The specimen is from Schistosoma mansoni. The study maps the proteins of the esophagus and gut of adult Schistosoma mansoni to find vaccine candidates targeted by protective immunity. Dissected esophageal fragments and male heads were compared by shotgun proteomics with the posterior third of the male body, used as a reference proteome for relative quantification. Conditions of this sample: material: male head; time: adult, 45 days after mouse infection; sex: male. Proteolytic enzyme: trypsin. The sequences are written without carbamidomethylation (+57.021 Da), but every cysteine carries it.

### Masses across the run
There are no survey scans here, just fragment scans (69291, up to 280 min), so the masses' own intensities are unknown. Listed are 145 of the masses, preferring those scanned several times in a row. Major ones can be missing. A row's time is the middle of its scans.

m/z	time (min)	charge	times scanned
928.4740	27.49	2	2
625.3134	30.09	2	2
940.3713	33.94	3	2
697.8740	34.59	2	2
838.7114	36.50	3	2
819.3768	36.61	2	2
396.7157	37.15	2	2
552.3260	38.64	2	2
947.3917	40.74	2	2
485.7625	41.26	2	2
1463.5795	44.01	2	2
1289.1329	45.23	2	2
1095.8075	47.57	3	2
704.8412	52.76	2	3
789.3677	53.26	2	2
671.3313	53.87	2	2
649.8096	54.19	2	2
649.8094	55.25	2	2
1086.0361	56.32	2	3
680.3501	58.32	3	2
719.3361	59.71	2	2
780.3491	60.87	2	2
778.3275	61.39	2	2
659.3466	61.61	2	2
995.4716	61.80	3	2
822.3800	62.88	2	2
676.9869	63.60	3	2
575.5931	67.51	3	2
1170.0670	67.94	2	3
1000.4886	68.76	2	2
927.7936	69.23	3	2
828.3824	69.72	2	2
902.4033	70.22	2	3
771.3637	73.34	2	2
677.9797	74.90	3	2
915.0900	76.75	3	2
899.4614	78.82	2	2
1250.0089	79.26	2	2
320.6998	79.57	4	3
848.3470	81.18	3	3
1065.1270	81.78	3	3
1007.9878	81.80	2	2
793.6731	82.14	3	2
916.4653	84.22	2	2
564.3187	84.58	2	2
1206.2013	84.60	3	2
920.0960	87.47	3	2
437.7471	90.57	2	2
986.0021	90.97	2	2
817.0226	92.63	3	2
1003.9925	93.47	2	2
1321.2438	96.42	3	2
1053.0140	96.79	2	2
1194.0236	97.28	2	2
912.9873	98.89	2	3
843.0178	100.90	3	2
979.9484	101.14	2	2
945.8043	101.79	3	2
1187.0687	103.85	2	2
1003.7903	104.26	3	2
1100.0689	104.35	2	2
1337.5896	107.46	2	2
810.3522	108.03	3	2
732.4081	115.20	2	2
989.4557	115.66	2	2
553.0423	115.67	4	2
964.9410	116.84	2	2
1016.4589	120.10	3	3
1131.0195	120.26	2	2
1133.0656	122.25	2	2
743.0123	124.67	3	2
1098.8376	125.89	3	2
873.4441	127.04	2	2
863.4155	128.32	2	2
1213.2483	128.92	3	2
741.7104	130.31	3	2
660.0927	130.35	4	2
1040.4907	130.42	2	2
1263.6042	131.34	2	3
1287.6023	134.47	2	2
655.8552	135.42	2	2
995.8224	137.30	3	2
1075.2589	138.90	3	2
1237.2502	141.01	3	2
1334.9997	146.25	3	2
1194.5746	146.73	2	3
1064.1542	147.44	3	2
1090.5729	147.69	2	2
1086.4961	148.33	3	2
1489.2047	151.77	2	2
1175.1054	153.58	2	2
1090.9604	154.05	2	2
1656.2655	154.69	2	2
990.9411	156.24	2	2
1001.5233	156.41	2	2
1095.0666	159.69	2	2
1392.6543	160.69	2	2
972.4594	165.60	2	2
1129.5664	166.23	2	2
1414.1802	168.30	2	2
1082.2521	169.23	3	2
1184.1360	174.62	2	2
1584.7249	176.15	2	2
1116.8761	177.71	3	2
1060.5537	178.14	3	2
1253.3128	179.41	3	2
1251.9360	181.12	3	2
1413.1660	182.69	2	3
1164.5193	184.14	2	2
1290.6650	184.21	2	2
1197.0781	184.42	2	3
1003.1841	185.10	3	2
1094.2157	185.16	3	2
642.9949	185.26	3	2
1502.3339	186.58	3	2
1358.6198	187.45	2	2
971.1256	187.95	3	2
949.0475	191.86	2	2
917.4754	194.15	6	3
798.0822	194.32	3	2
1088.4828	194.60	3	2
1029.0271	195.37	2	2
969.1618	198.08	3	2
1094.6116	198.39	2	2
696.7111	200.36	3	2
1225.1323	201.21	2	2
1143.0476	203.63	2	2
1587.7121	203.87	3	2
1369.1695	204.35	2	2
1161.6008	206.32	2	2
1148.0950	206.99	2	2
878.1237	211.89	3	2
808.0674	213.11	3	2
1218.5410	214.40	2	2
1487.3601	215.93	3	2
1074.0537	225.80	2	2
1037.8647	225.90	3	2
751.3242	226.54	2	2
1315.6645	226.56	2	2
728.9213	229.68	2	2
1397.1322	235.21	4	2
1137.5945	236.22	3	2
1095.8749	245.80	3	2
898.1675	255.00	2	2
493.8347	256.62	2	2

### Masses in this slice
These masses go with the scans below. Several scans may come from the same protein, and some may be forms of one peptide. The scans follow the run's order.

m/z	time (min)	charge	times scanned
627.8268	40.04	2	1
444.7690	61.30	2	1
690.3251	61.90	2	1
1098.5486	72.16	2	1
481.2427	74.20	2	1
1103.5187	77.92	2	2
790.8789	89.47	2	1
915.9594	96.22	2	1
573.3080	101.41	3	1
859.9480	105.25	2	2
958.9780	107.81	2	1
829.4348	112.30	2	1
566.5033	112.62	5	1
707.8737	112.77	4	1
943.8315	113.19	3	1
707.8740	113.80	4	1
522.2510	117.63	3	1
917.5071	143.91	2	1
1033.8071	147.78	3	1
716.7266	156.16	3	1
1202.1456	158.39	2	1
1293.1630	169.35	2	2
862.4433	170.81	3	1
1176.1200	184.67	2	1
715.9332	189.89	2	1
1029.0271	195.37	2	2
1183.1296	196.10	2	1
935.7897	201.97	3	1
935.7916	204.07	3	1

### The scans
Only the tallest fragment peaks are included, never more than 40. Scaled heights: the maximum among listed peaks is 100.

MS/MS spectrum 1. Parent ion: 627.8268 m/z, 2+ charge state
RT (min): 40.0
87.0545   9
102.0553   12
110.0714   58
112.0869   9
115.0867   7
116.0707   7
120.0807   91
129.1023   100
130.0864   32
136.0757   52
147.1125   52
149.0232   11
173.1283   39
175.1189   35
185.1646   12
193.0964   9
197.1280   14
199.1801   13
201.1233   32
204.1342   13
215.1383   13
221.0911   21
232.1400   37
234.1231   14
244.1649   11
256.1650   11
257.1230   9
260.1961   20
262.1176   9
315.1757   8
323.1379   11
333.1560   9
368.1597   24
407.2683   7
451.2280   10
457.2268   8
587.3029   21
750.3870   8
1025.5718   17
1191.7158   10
Call: NFAVVHPVEDK
Estimated probability: 0.90
From: serine--tRNA ligase (G4VIZ9)
Ion assignments:
87.0545: a1
102.0553: imm. E
110.0714: imm. H
120.0807: imm. F
129.1023: y1-H2O
130.0864: y1-NH3
147.1125: y1
234.1231: a2
262.1176: b2
333.1560: b3
587.3029: y5

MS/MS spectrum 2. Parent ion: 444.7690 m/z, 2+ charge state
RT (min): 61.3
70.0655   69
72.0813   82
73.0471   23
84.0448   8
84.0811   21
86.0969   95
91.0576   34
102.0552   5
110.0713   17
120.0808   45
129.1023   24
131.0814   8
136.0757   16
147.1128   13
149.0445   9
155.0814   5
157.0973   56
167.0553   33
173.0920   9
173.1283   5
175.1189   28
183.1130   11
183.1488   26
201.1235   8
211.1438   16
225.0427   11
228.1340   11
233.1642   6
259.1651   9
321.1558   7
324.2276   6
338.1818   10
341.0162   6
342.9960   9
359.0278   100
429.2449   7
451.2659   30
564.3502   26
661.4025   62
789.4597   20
Call: VGAPLLYR
Estimated probability: 0.99
From: Dolichyl-diphosphooligosaccharide--protein glycosyltransferase 48 kDa subunit (G4V7R9)
Ion assignments:
70.0655: imm. P
72.0813: imm. V
86.0969: imm. L/I
129.1023: a2
136.0757: imm. Y
157.0973: b2
175.1189: y1
183.1488: PL-CO internal
211.1438: PL internal
228.1340: b3
321.1558: y2-NH3
324.2276: PLL internal
338.1818: y2
451.2659: y3
564.3502: y4
661.4025: y5
789.4597: y7

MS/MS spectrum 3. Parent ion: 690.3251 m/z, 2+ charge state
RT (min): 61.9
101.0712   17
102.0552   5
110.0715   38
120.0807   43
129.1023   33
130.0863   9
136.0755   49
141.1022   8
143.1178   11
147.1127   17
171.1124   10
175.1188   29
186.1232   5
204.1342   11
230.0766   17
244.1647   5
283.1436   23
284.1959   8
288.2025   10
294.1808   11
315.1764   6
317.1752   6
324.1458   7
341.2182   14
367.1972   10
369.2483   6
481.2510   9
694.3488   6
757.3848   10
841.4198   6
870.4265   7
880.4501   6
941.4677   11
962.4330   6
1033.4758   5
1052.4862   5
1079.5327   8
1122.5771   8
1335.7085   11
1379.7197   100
Call: FYQASSSELYGK
Estimated probability: 0.90
From: GDP-mannose 4,6-dehydratase (GMD, E2EAJ1)
Ion assignments:
101.0712: imm. Q
102.0552: imm. E
120.0807: imm. F
129.1023: y1-H2O
130.0863: y1-NH3
136.0755: imm. Y
147.1127: y1
186.1232: y2-H2O
204.1342: y2
283.1436: a2
367.1972: y3
870.4265: y8
1052.4862: y10-NH3

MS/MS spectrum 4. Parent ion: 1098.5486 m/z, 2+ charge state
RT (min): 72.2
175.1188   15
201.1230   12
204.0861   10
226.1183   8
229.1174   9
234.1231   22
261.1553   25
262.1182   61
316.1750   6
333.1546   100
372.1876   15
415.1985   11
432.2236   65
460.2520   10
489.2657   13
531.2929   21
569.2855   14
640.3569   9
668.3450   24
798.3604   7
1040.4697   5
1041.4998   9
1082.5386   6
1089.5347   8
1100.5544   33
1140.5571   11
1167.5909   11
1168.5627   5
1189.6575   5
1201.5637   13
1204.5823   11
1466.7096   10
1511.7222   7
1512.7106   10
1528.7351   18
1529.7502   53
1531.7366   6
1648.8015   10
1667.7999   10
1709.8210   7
Relative to scan 1, the neutral mass is about 941.44 Da heavier. The peaks in common include that scan's b2 and b3. Shifted by that mass: that scan's y5 to 1528.7351 (y13 here).
Call: NFAVVHPVEDKNDLEVENK
Estimated probability: 0.90
From: serine--tRNA ligase (G4VIZ9)
Ion assignments:
201.1230: VE-CO internal
229.1174: VE internal
234.1231: a2
261.1553: y2
262.1182: b2
333.1546: b3
372.1876: y3-H2O
415.1985: b4-NH3
432.2236: b4
489.2657: y4
531.2929: b5
640.3569: a6
668.3450: b6
1089.5347: p-H2O++
1511.7222: y13-NH3
1528.7351: y13

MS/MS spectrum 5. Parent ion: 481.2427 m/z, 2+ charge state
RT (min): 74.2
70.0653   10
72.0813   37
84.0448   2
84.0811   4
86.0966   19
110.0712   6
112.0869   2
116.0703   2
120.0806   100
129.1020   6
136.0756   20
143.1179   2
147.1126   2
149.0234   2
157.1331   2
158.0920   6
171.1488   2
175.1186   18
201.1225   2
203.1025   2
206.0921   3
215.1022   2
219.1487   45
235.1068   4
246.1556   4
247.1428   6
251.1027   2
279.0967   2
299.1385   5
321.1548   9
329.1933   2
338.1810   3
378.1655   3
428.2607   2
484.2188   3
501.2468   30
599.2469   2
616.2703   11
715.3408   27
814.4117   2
Call: FVVDYYR
Estimated probability: 0.99
From: Dolichyl-diphosphooligosaccharide--protein glycosyltransferase 48 kDa subunit (G4V7R9)
Ion assignments:
72.0813: imm. V
112.0869: imm. R-NH3
120.0806: imm. F
136.0756: imm. Y
158.0920: y1-NH3
175.1186: y1
215.1022: VD internal
219.1487: a2
247.1428: b2
251.1027: DY-CO internal
279.0967: DY internal
321.1548: y2-NH3
338.1810: y2
378.1655: VDY internal
484.2188: y3-NH3
501.2468: y3
599.2469: y4-NH3
616.2703: y4
715.3408: y5
814.4117: y6

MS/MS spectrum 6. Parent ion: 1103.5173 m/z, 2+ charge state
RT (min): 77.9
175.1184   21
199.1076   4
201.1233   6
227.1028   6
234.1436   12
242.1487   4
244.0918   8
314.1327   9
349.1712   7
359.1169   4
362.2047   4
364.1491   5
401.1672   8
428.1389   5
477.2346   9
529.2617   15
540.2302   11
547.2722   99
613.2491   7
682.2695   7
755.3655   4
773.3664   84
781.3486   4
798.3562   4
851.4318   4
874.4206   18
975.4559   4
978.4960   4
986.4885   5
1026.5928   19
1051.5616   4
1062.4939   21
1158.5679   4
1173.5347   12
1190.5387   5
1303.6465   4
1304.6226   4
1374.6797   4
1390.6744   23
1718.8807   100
Call: GTIDNESVSLQSTTPEPTDSK
Estimated probability: 0.99
From: serine--tRNA ligase (G4VIZ9)
Ion assignments:
199.1076: TP internal
201.1233: SL internal
227.1028: PE internal
234.1436: y2
242.1487: LQ internal
244.0918: NE internal
314.1327: PTD internal
349.1712: y3
359.1169: DNE internal
401.1672: PTDS internal
529.2617: y5-H2O
540.2302: PEPTD internal
547.2722: y5
613.2491: b6-NH3
755.3655: y7-H2O
773.3664: y7
798.3562: b8-H2O
874.4206: y8
975.4559: y9
1062.4939: y10
1173.5347: y11-NH3
1190.5387: y11
1303.6465: y12
1390.6744: y13

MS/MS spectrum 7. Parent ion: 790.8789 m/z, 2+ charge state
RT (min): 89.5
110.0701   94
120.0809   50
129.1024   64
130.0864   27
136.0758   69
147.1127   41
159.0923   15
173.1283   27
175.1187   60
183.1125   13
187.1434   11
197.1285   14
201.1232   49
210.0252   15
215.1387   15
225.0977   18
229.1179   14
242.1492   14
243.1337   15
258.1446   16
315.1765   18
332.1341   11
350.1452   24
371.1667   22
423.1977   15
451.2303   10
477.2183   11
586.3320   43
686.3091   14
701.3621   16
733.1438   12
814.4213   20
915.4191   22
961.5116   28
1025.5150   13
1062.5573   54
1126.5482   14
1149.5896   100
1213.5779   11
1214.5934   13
Call: ETHSTFLDM(ox)LTNR
Estimated probability: 0.90
From: Dolichyl-diphosphooligosaccharide--protein glycosyltransferase 48 kDa subunit (G4V7R9)
Ion assignments:
110.0701: imm. H
120.0809: imm. F
175.1187: y1
350.1452: b3-H2O
586.3320: y5-CH4SO
701.3621: y6-CH4SO
961.5116: y8-CH4SO
1025.5150: y8
1062.5573: y9-CH4SO
1126.5482: y9
1149.5896: y10-CH4SO
1213.5779: y10

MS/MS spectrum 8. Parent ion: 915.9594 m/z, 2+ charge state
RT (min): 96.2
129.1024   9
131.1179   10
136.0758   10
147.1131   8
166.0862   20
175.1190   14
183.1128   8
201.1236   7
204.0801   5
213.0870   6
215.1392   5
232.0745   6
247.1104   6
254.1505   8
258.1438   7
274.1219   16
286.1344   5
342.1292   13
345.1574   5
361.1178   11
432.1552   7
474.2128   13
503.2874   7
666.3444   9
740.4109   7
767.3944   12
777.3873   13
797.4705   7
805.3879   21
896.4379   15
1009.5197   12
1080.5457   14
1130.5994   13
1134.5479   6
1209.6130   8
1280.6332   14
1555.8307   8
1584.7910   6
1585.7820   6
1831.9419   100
Call: VM(ox)PDEIYNLAAQSHVK
Estimated probability: 0.90
From: GDP-mannose 4,6-dehydratase (GMD, E2EAJ1)
Ion assignments:
129.1024: y1-H2O
136.0758: imm. Y
147.1131: y1
183.1128: b2-CH4SO
247.1104: b2
740.4109: y7
1130.5994: y10
1584.7910: y14
1585.7820: y14 isotope

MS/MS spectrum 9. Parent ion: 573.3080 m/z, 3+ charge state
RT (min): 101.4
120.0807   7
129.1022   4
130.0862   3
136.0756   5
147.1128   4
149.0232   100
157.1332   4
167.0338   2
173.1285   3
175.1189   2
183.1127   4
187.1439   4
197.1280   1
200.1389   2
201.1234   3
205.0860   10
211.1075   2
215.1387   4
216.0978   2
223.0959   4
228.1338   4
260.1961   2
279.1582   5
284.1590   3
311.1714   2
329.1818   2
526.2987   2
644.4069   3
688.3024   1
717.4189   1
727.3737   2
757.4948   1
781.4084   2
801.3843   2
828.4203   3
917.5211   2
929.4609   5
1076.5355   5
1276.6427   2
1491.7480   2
Call: LNTLSLFTTSNHIEK
Estimated probability: 0.99
From: serine--tRNA ligase (G4VIZ9)
Ion assignments:
120.0807: imm. F
129.1022: y1-H2O
130.0862: y1-NH3
147.1128: y1
200.1389: a2
211.1075: b2-NH3
228.1338: b2
311.1714: b3-H2O
329.1818: b3
526.2987: y4
727.3737: y6
828.4203: y7
929.4609: y8
1076.5355: y9
1276.6427: y11

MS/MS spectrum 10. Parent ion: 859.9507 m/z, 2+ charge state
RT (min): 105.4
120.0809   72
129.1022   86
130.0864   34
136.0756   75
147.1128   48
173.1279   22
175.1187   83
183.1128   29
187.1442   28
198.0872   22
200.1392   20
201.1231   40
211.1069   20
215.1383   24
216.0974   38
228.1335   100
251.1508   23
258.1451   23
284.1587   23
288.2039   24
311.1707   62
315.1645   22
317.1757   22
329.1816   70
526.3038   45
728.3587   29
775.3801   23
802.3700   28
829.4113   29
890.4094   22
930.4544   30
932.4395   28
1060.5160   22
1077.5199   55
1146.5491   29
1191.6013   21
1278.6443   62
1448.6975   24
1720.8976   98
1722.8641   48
Against scan 9, this peptide measures about 0.98 Da heavier. Shared peaks include that scan's b2, b3, y1 and y4. Shifted by that mass: that scan's y6 to 728.3587, y7 to 829.4113, y8 to 930.4544, y9 to 1077.5199.
Call: LNTLSLFTTSN(deam)HIEK
Estimated probability: 0.98
From: serine--tRNA ligase (G4VIZ9)
Ion assignments:
120.0809: imm. F
129.1022: y1-H2O
130.0864: y1-NH3
147.1128: y1
200.1392: a2
211.1069: b2-NH3
228.1335: b2
258.1451: y2-H2O
311.1707: b3-H2O
329.1816: b3
526.3038: y4
728.3587: y6
829.4113: y7
930.4544: y8
1077.5199: y9

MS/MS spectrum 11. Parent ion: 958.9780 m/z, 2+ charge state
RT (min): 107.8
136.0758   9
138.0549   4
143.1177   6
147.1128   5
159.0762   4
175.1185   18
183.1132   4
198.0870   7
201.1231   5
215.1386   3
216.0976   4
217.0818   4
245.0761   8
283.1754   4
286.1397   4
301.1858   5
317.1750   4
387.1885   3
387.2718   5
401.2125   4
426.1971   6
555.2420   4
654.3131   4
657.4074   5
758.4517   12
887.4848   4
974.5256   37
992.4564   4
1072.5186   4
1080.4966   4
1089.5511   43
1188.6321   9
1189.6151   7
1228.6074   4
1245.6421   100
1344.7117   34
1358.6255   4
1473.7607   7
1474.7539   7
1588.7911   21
Call: GTGIDEVGVDSETGNVLVR
Estimated probability: 0.99
From: GDP-mannose 4,6-dehydratase (GMD, E2EAJ1)
Ion assignments:
159.0762: b2
175.1185: y1
198.0870: b3-H2O
216.0976: b3
217.0818: SE internal
245.0761: DE internal
286.1397: GID internal
387.1885: TGID internal
387.2718: y3
426.1971: b5-H2O
555.2420: b6-H2O
654.3131: b7-H2O
657.4074: y6
758.4517: y7
887.4848: y8
974.5256: y9
1072.5186: y10-NH3
1089.5511: y10
1188.6321: y11
1228.6074: y12-NH3
1245.6421: y12
1344.7117: y13
1473.7607: y14
1474.7539: y14 isotope
1588.7911: y15

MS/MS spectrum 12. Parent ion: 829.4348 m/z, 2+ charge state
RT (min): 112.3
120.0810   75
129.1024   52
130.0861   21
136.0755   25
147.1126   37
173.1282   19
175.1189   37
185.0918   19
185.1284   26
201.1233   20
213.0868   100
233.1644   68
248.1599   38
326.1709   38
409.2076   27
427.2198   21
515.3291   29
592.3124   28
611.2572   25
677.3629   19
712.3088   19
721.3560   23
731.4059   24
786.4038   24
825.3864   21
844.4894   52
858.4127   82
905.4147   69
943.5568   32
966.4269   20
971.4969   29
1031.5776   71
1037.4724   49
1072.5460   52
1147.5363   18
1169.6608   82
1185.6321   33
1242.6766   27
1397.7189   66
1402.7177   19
Call: GVVCGNQVLTDNLLR
Estimated probability: 0.99
From: Dolichyl-diphosphooligosaccharide--protein glycosyltransferase 48 kDa subunit (G4V7R9)
Ion assignments:
129.1024: a2
175.1189: y1
515.3291: y4
731.4059: y6
844.4894: y7
943.5568: y8
1242.6766: y11
1402.7177: y12

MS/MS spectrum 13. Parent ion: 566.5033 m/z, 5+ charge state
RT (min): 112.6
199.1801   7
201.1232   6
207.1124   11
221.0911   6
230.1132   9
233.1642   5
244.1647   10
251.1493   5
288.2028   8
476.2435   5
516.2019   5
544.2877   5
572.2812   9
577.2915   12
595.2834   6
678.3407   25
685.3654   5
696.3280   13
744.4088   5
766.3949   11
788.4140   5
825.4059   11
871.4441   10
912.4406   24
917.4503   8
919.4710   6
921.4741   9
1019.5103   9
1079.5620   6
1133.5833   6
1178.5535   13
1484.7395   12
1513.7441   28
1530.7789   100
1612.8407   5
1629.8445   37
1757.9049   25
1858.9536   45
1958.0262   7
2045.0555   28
Call: VGYTHLLSVTQVPVRPFTHTQYER
Estimated probability: 0.90
From: Dolichyl-diphosphooligosaccharide--protein glycosyltransferase 48 kDa subunit (G4V7R9)
Ion assignments:
201.1232: LS internal
221.0911: GY internal
230.1132: TQ internal
251.1493: HL internal
595.2834: y4
696.3280: y5
921.4741: y15-NH3++
1079.5620: y18++
1178.5535: y9
1513.7441: y12-NH3
1530.7789: y12
1629.8445: y13
1757.9049: y14
1858.9536: y15
1958.0262: y16
2045.0555: y17

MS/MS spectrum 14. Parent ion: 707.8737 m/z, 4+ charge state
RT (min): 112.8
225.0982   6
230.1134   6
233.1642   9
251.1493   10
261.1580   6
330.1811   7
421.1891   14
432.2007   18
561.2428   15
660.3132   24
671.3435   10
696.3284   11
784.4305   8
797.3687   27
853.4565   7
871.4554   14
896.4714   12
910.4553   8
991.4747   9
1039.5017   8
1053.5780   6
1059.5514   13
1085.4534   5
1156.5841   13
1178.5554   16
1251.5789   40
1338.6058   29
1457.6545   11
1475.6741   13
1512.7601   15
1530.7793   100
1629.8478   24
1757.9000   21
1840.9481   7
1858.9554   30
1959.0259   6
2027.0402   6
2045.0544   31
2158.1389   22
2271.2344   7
Same neutral mass as scan 13, in a different charge state and at about the same time. Recurring here: that scan's y5, y9, y12, y13, y14, y15 and y17.
Call: VGYTHLLSVTQVPVRPFTHTQYER
Estimated probability: 0.90
From: Dolichyl-diphosphooligosaccharide--protein glycosyltransferase 48 kDa subunit (G4V7R9)
Ion assignments:
230.1134: TQ internal
251.1493: HL internal
671.3435: b6
696.3284: y5
784.4305: b7
853.4565: b8-H2O
871.4554: b8
1053.5780: b10-H2O
1178.5554: y9
1512.7601: y12-H2O
1530.7793: y12
1629.8478: y13
1757.9000: y14
1840.9481: y15-H2O
1858.9554: y15
2027.0402: y17-H2O
2045.0544: y17
2158.1389: y18
2271.2344: y19
Probable second peptide in the scan: LFCILHSPDELHVEPCR, 3+, precursor 708.01. Ions: b2 261.1580, b3 421.1891, y3 432.2007, y4 561.2428, y5 660.3132, y6 797.3687, y7 910.4553, y8 1039.5017, y10 1251.5789, y11 1338.6058, y12 1475.6741

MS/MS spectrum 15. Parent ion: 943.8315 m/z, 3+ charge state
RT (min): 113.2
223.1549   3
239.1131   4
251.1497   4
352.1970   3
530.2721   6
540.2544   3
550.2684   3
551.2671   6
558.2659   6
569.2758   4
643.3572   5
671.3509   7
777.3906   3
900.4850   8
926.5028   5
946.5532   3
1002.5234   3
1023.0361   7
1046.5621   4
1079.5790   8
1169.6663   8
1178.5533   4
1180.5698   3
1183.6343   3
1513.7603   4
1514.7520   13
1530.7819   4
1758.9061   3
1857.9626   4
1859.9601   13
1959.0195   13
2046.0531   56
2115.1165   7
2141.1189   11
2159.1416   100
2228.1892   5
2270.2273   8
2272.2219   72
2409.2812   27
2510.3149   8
Call: VGYTHLLSVTQVPVRPFTHTQYER as its M+1 isotope
Estimated probability: 0.55
Other possibilities: other (0.45)
From: Dolichyl-diphosphooligosaccharide--protein glycosyltransferase 48 kDa subunit (G4V7R9), if the peptide is right
Ion assignments:
530.2721: a5
540.2544: b5-H2O
558.2659: b5
643.3572: a6
671.3509: b6
1023.0361: y17++
1079.5790: y18++
1178.5533: y9
1513.7603: y12-NH3
1514.7520: y12-NH3 isotope
1530.7819: y12
2115.1165: b19-H2O
2141.1189: y18-NH3

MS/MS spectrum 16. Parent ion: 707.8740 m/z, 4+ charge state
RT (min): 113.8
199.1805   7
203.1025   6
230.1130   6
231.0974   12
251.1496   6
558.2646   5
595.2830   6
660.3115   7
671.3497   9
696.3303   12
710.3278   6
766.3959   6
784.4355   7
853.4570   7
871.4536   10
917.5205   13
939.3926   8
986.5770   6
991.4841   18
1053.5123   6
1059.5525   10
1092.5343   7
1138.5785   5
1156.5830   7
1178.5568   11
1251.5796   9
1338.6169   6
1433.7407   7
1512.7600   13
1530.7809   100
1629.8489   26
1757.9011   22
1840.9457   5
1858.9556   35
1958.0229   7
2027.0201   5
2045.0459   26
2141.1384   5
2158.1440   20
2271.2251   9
The same precursor as scan 14. The peaks in common include that scan's y9, y12, y13, y14, y15, y17, y18 and y19.
Call: VGYTHLLSVTQVPVRPFTHTQYER
Estimated probability: 0.99
From: Dolichyl-diphosphooligosaccharide--protein glycosyltransferase 48 kDa subunit (G4V7R9)
Ion assignments:
230.1130: TQ internal
251.1496: HL internal
558.2646: b5
595.2830: y4
671.3497: b6
696.3303: y5
784.4355: b7
853.4570: b8-H2O
1178.5568: y9
1512.7600: y12-H2O
1530.7809: y12
1629.8489: y13
1757.9011: y14
1840.9457: y15-H2O
1858.9556: y15
1958.0229: y16
2045.0459: y17
2158.1440: y18
2271.2251: y19

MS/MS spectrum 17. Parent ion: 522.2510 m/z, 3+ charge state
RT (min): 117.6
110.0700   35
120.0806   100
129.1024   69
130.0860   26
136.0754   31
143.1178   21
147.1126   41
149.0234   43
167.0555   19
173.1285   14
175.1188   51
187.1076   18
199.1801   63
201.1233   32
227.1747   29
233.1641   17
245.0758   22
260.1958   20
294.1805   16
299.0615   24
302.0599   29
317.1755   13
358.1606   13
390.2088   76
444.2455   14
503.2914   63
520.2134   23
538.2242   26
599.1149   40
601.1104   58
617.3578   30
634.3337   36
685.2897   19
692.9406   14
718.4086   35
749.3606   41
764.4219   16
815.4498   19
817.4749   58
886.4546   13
Call: ETHSTFLDMLTNR
Estimated probability: 0.90
From: Dolichyl-diphosphooligosaccharide--protein glycosyltransferase 48 kDa subunit (G4V7R9)
Ion assignments:
110.0700: imm. H
120.0806: imm. F
175.1188: y1
390.2088: y3
503.2914: y4
538.2242: b5-H2O
634.3337: y5
685.2897: b6-H2O
749.3606: y6

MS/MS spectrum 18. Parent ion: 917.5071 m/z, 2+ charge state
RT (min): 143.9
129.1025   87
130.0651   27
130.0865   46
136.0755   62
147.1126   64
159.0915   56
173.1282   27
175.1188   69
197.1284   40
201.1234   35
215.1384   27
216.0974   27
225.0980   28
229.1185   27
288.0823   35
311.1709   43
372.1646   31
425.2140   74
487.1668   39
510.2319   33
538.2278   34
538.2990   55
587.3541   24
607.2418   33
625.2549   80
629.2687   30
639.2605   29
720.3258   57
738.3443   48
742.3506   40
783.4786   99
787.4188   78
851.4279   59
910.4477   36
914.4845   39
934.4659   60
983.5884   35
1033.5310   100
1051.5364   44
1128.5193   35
Call: DDGLHSLITVPVNNLVK
Estimated probability: 0.99
From: Dolichyl-diphosphooligosaccharide--protein glycosyltransferase 48 kDa subunit (G4V7R9)
Ion assignments:
129.1025: y1-H2O
130.0865: y1-NH3
147.1126: y1
173.1282: SL-CO internal
197.1284: VP internal
201.1234: SL internal
215.1384: IT internal
225.0980: HS internal
288.0823: b3
311.1709: PVN internal
425.2140: PVNN internal
510.2319: a5
538.2278: b5
538.2990: PVNNL internal
587.3541: y5
607.2418: b6-H2O
625.2549: b6
720.3258: b7-H2O
738.3443: b7
783.4786: y7
851.4279: b8
934.4659: b9-H2O
983.5884: y9
1033.5310: b10-H2O
1051.5364: b10

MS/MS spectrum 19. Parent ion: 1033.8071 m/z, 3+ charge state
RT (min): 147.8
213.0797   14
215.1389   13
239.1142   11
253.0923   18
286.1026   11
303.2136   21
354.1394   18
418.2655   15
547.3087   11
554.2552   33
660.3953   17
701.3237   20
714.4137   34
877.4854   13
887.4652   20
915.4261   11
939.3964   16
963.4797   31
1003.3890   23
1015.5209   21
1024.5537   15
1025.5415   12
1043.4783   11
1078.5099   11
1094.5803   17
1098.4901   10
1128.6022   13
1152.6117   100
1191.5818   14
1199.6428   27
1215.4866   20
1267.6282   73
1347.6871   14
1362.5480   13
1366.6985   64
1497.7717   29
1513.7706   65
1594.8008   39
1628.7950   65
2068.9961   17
Call: ELGSECGVEFDEENTLVIDHFNFDKR
Estimated probability: 0.60
Other possibilities: other (0.40)
From: Dolichyl-diphosphooligosaccharide--protein glycosyltransferase 48 kDa subunit (G4V7R9), if the peptide is right
Ion assignments:
215.1389: a2
303.2136: y2
547.3087: y4-H2O
963.4797: y7
1078.5099: y8
1191.5818: y9

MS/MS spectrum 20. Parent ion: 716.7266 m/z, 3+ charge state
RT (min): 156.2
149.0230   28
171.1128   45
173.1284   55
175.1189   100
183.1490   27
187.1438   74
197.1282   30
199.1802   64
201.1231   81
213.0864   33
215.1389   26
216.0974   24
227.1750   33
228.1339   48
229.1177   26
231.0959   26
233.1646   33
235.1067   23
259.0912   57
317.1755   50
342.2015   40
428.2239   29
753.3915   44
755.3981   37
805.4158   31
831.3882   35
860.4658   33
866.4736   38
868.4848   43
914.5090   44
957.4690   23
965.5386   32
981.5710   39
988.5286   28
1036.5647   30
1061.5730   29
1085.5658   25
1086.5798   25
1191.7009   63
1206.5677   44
Call: GIGISADQTNPLLIDVLHGSK
Estimated probability: 0.90
From: Dolichyl-diphosphooligosaccharide--protein glycosyltransferase 48 kDa subunit (G4V7R9)
Ion assignments:
171.1128: b2
228.1339: b3
342.2015: LID internal
428.2239: y4
755.3981: y7
868.4848: y8
957.4690: b10
981.5710: y9
1191.7009: y11

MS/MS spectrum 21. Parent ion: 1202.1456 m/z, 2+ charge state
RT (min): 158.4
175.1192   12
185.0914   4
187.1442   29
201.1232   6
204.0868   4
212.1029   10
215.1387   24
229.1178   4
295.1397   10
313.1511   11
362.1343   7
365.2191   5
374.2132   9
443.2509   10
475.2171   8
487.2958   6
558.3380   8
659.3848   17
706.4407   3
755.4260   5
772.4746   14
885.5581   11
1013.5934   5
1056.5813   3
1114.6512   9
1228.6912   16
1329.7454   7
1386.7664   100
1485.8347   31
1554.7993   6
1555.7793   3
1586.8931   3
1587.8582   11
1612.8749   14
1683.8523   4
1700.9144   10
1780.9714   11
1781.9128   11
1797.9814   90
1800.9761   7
Call: TIIDYPNTVGTNTQLITALQAR
Estimated probability: 0.99
From: Dolichyl-diphosphooligosaccharide--protein glycosyltransferase 48 kDa subunit (G4V7R9)
Ion assignments:
175.1192: y1
187.1442: a2
201.1232: TV internal
212.1029: PN internal
215.1387: b2
229.1178: ID internal
295.1397: PNT-H2O internal
313.1511: PNT internal
374.2132: y3
443.2509: b4
487.2958: y4
558.3380: y5
659.3848: y6
755.4260: y7-NH3
772.4746: y7
885.5581: y8
1013.5934: y9
1114.6512: y10
1228.6912: y11
1329.7454: y12
1386.7664: y13
1485.8347: y14
1586.8931: y15
1700.9144: y16
1780.9714: y17-NH3
1797.9814: y17

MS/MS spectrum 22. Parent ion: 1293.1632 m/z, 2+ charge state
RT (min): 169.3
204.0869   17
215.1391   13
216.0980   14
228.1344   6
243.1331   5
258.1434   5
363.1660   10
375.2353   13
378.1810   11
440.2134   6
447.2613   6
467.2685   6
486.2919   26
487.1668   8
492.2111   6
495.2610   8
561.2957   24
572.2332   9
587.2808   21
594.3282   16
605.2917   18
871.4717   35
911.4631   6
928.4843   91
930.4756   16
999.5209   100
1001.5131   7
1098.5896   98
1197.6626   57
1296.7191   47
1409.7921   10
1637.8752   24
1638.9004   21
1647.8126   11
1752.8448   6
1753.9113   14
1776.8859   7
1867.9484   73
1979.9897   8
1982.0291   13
Call: EITNFIDDGGNLVVVAGPNVGESIR
Estimated probability: 0.99
From: Dolichyl-diphosphooligosaccharide--protein glycosyltransferase 48 kDa subunit (G4V7R9)
Ion assignments:
215.1391: a2
216.0980: TN internal
228.1344: NL internal
243.1331: b2
363.1660: TNF internal
375.2353: y3
440.2134: b4-H2O
561.2957: y5
587.2808: b5-H2O
605.2917: b5
871.4717: y8
911.4631: y9-NH3
928.4843: y9
999.5209: y10
1098.5896: y11
1197.6626: y12
1296.7191: y13
1409.7921: y14
1637.8752: y17
1867.9484: y19

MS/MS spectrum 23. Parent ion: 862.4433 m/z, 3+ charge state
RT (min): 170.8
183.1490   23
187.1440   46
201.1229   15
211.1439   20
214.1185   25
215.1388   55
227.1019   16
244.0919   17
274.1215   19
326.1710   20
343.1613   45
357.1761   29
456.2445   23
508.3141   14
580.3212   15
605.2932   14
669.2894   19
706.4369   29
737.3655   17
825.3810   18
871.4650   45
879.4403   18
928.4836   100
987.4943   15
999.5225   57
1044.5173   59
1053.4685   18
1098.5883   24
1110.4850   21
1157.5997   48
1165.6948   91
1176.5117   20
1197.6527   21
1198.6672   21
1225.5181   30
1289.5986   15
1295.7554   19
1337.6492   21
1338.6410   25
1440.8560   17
The same neutral mass as scan 22, in a different charge state, but 2 min later. The peaks in common include that scan's b5, y8, y9, y10, y11 and y12.
Call: EITNFIDDGGNLVVVAGPNVGESIR
Estimated probability: 0.90
From: Dolichyl-diphosphooligosaccharide--protein glycosyltransferase 48 kDa subunit (G4V7R9)
Ion assignments:
215.1388: a2
326.1710: b3-H2O
605.2932: b5
871.4650: y8
928.4836: y9
999.5225: y10
1098.5883: y11
1176.5117: b11
1197.6527: y12
1289.5986: b12

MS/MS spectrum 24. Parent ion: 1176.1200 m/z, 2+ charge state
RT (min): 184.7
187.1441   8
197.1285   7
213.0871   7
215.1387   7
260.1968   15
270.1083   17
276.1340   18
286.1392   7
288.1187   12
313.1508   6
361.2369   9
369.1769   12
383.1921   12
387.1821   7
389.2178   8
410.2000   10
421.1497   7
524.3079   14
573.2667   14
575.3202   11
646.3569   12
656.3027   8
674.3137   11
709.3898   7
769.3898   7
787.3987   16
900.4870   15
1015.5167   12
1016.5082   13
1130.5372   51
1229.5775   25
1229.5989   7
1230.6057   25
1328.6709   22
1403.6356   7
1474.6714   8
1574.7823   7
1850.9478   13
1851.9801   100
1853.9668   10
Call: VGETLPPSQYTILDDVVYTIK
Estimated probability: 0.90
From: Dolichyl-diphosphooligosaccharide--protein glycosyltransferase 48 kDa subunit (G4V7R9)
Ion assignments:
260.1968: y2
270.1083: GET-H2O internal
286.1392: b3
288.1187: GET internal
313.1508: PSQ internal
369.1769: b4-H2O
387.1821: b4
410.2000: PPSQ internal
524.3079: y4
573.2667: PPSQY internal
674.3137: PPSQYT internal
1851.9801: y16

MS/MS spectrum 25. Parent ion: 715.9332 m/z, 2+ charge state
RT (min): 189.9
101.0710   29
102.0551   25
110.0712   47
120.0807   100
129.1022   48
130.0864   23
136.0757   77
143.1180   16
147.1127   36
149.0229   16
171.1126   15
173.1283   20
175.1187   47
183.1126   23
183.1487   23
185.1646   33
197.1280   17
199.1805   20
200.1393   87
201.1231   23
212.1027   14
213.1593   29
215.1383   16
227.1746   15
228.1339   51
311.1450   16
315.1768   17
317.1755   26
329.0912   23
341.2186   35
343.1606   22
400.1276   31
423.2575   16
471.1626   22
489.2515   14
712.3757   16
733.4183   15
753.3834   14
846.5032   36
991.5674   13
Call: NLLVLLENVYIK
Estimated probability: 0.90
From: Dolichyl-diphosphooligosaccharide--protein glycosyltransferase 48 kDa subunit (G4V7R9)
Ion assignments:
102.0551: imm. E
129.1022: y1-H2O
130.0864: y1-NH3
136.0757: imm. Y
147.1127: y1
200.1393: a2
228.1339: b2
341.2186: b3
343.1606: ENV internal
423.2575: y3
991.5674: y8

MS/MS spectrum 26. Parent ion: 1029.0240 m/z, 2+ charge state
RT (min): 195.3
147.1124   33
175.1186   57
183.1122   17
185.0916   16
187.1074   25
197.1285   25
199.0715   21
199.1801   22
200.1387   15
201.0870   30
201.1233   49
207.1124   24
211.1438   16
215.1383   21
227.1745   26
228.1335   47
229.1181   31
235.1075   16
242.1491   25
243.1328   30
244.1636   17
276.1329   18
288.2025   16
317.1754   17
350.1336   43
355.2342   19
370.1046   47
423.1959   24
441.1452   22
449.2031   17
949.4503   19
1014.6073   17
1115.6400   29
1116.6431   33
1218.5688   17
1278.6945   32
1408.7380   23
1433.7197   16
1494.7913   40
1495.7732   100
Call: VSFDLSEYTGEVVALGTLR as its M+1 isotope
Estimated probability: 0.90
From: GDP-mannose 4,6-dehydratase (GMD, E2EAJ1)
Ion assignments:
175.1186: y1
187.1074: b2
242.1491: ALG internal
288.2025: y2
350.1336: SFD internal
449.2031: b4
1115.6400: y11
1116.6431: y11 isotope
1278.6945: y12

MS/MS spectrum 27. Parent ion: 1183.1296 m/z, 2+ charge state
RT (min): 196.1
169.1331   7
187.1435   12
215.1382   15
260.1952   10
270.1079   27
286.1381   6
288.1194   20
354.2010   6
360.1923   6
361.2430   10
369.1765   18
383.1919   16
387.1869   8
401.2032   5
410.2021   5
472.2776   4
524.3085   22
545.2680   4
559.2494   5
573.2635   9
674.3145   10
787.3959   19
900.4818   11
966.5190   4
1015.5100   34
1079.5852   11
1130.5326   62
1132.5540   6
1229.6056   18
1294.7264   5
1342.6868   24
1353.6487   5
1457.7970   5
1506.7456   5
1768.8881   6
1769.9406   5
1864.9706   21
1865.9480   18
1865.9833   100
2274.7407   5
Call: unidentified

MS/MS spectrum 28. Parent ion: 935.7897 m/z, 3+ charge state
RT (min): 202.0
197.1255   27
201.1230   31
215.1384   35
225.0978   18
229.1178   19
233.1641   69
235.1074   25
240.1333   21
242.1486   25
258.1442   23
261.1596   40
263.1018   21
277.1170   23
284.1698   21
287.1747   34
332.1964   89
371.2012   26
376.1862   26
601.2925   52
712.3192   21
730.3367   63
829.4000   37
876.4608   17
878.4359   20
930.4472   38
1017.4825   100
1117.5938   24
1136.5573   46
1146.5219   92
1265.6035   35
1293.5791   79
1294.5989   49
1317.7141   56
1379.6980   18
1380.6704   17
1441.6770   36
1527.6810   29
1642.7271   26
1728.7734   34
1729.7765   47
Call: ALFIGSLDFLSNSFFESTVETESHK
Estimated probability: 0.99
From: Dolichyl-diphosphooligosaccharide--protein glycosyltransferase 48 kDa subunit (G4V7R9)
Ion assignments:
201.1230: SL internal
225.0978: SH internal
229.1178: LD internal
233.1641: LF-CO internal
235.1074: SF internal
240.1333: IGS-H2O internal
258.1442: IGS internal
261.1596: LF internal
263.1018: DF internal
277.1170: FE internal
284.1698: y2
332.1964: b3
371.2012: y3
376.1862: LDF internal
601.2925: y5
712.3192: y6-H2O
730.3367: y6
829.4000: y7
930.4472: y8
1017.4825: y9
1146.5219: y10
1293.5791: y11
1527.6810: y13
1728.7734: y15
1729.7765: y15 isotope

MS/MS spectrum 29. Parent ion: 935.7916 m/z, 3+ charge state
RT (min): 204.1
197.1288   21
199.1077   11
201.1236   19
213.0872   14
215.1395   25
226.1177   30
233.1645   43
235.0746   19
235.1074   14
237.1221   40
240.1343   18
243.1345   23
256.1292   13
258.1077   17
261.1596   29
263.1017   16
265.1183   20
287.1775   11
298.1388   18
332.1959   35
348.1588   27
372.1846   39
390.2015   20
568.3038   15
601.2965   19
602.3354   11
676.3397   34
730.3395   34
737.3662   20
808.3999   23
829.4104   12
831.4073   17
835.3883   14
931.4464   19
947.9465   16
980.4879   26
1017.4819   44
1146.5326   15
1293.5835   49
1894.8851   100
Same precursor as scan 28, but 2 min later. Shared peaks include scan 28's b3, y5, y6, y7, y9, y10 and y11.
Call: ALFIGSLDFLSNSFFESTVETESHK
Estimated probability: 0.90
From: Dolichyl-diphosphooligosaccharide--protein glycosyltransferase 48 kDa subunit (G4V7R9)
Ion assignments:
332.1959: b3
601.2965: y5
730.3395: y6
829.4104: y7
1017.4819: y9
1146.5326: y10
1293.5835: y11

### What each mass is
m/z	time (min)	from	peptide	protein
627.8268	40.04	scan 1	NFAVVHPVEDK	serine--tRNA ligase (G4VIZ9)
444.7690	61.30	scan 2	VGAPLLYR	Dolichyl-diphosphooligosaccharide--protein glycosyltransferase 48 kDa subunit (G4V7R9)
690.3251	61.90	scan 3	FYQASSSELYGK	GMD
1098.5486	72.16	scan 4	NFAVVHPVEDKNDLEVENK	serine--tRNA ligase (G4VIZ9)
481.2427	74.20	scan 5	FVVDYYR	Dolichyl-diphosphooligosaccharide--protein glycosyltransferase 48 kDa subunit (G4V7R9)
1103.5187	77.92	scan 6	GTIDNESVSLQSTTPEPTDSK	serine--tRNA ligase (G4VIZ9)
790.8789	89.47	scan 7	ETHSTFLDM(ox)LTNR	Dolichyl-diphosphooligosaccharide--protein glycosyltransferase 48 kDa subunit (G4V7R9)
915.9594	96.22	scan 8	VM(ox)PDEIYNLAAQSHVK	GMD
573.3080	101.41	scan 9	LNTLSLFTTSNHIEK	serine--tRNA ligase (G4VIZ9)
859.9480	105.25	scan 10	LNTLSLFTTSN(deam)HIEK	serine--tRNA ligase (G4VIZ9)
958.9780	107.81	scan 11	GTGIDEVGVDSETGNVLVR	GMD
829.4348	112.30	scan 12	GVVCGNQVLTDNLLR	Dolichyl-diphosphooligosaccharide--protein glycosyltransferase 48 kDa subunit (G4V7R9)
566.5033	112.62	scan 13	VGYTHLLSVTQVPVRPFTHTQYER	Dolichyl-diphosphooligosaccharide--protein glycosyltransferase 48 kDa subunit (G4V7R9)
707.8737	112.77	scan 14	VGYTHLLSVTQVPVRPFTHTQYER	Dolichyl-diphosphooligosaccharide--protein glycosyltransferase 48 kDa subunit (G4V7R9)
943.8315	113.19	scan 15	VGYTHLLSVTQVPVRPFTHTQYER as its M+1 isotope (uncertain)	Dolichyl-diphosphooligosaccharide--protein glycosyltransferase 48 kDa subunit (G4V7R9), if the peptide is right
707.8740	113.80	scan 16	VGYTHLLSVTQVPVRPFTHTQYER	Dolichyl-diphosphooligosaccharide--protein glycosyltransferase 48 kDa subunit (G4V7R9)
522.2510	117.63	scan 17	ETHSTFLDMLTNR	Dolichyl-diphosphooligosaccharide--protein glycosyltransferase 48 kDa subunit (G4V7R9)
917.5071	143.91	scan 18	DDGLHSLITVPVNNLVK	Dolichyl-diphosphooligosaccharide--protein glycosyltransferase 48 kDa subunit (G4V7R9)
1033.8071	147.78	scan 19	ELGSECGVEFDEENTLVIDHFNFDKR (uncertain)	Dolichyl-diphosphooligosaccharide--protein glycosyltransferase 48 kDa subunit (G4V7R9), if the peptide is right
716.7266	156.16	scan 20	GIGISADQTNPLLIDVLHGSK	Dolichyl-diphosphooligosaccharide--protein glycosyltransferase 48 kDa subunit (G4V7R9)
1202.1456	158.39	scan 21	TIIDYPNTVGTNTQLITALQAR	Dolichyl-diphosphooligosaccharide--protein glycosyltransferase 48 kDa subunit (G4V7R9)
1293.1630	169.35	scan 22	EITNFIDDGGNLVVVAGPNVGESIR	Dolichyl-diphosphooligosaccharide--protein glycosyltransferase 48 kDa subunit (G4V7R9)
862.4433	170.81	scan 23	EITNFIDDGGNLVVVAGPNVGESIR	Dolichyl-diphosphooligosaccharide--protein glycosyltransferase 48 kDa subunit (G4V7R9)
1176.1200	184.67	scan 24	VGETLPPSQYTILDDVVYTIK	Dolichyl-diphosphooligosaccharide--protein glycosyltransferase 48 kDa subunit (G4V7R9)
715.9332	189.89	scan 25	NLLVLLENVYIK	Dolichyl-diphosphooligosaccharide--protein glycosyltransferase 48 kDa subunit (G4V7R9)
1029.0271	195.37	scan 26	VSFDLSEYTGEVVALGTLR as its M+1 isotope	GMD
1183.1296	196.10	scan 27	unlabelled	-
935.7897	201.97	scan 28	ALFIGSLDFLSNSFFESTVETESHK	Dolichyl-diphosphooligosaccharide--protein glycosyltransferase 48 kDa subunit (G4V7R9)
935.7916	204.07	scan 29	ALFIGSLDFLSNSFFESTVETESHK	Dolichyl-diphosphooligosaccharide--protein glycosyltransferase 48 kDa subunit (G4V7R9)

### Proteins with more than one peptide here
- Scans 1, 4, 6, 9 and 10: 4 peptides of serine--tRNA ligase (G4VIZ9). These scans cover residues 547-561 and 567-606 of its 619 residues.
- Scans 2, 5, 7, 12, 13, 14, 16, 17, 18, 20, 21, 22, 23, 24, 25, 28 and 29: 12 peptides of Dolichyl-diphosphooligosaccharide--protein glycosyltransferase 48 kDa subunit (G4V7R9). These scans cover residues 23-47, 92-116, 143-159, 168-196, 206-227, 232-271, 290-310 and 365-395 of its 432 residues. Scans 15 and 19 may belong here too.
- Scans 3, 8, 11 and 26: 4 peptides of GDP-mannose 4,6-dehydratase (GMD, E2EAJ1). These scans cover residues 90-124, 140-151 and 290-308 of its 363 residues.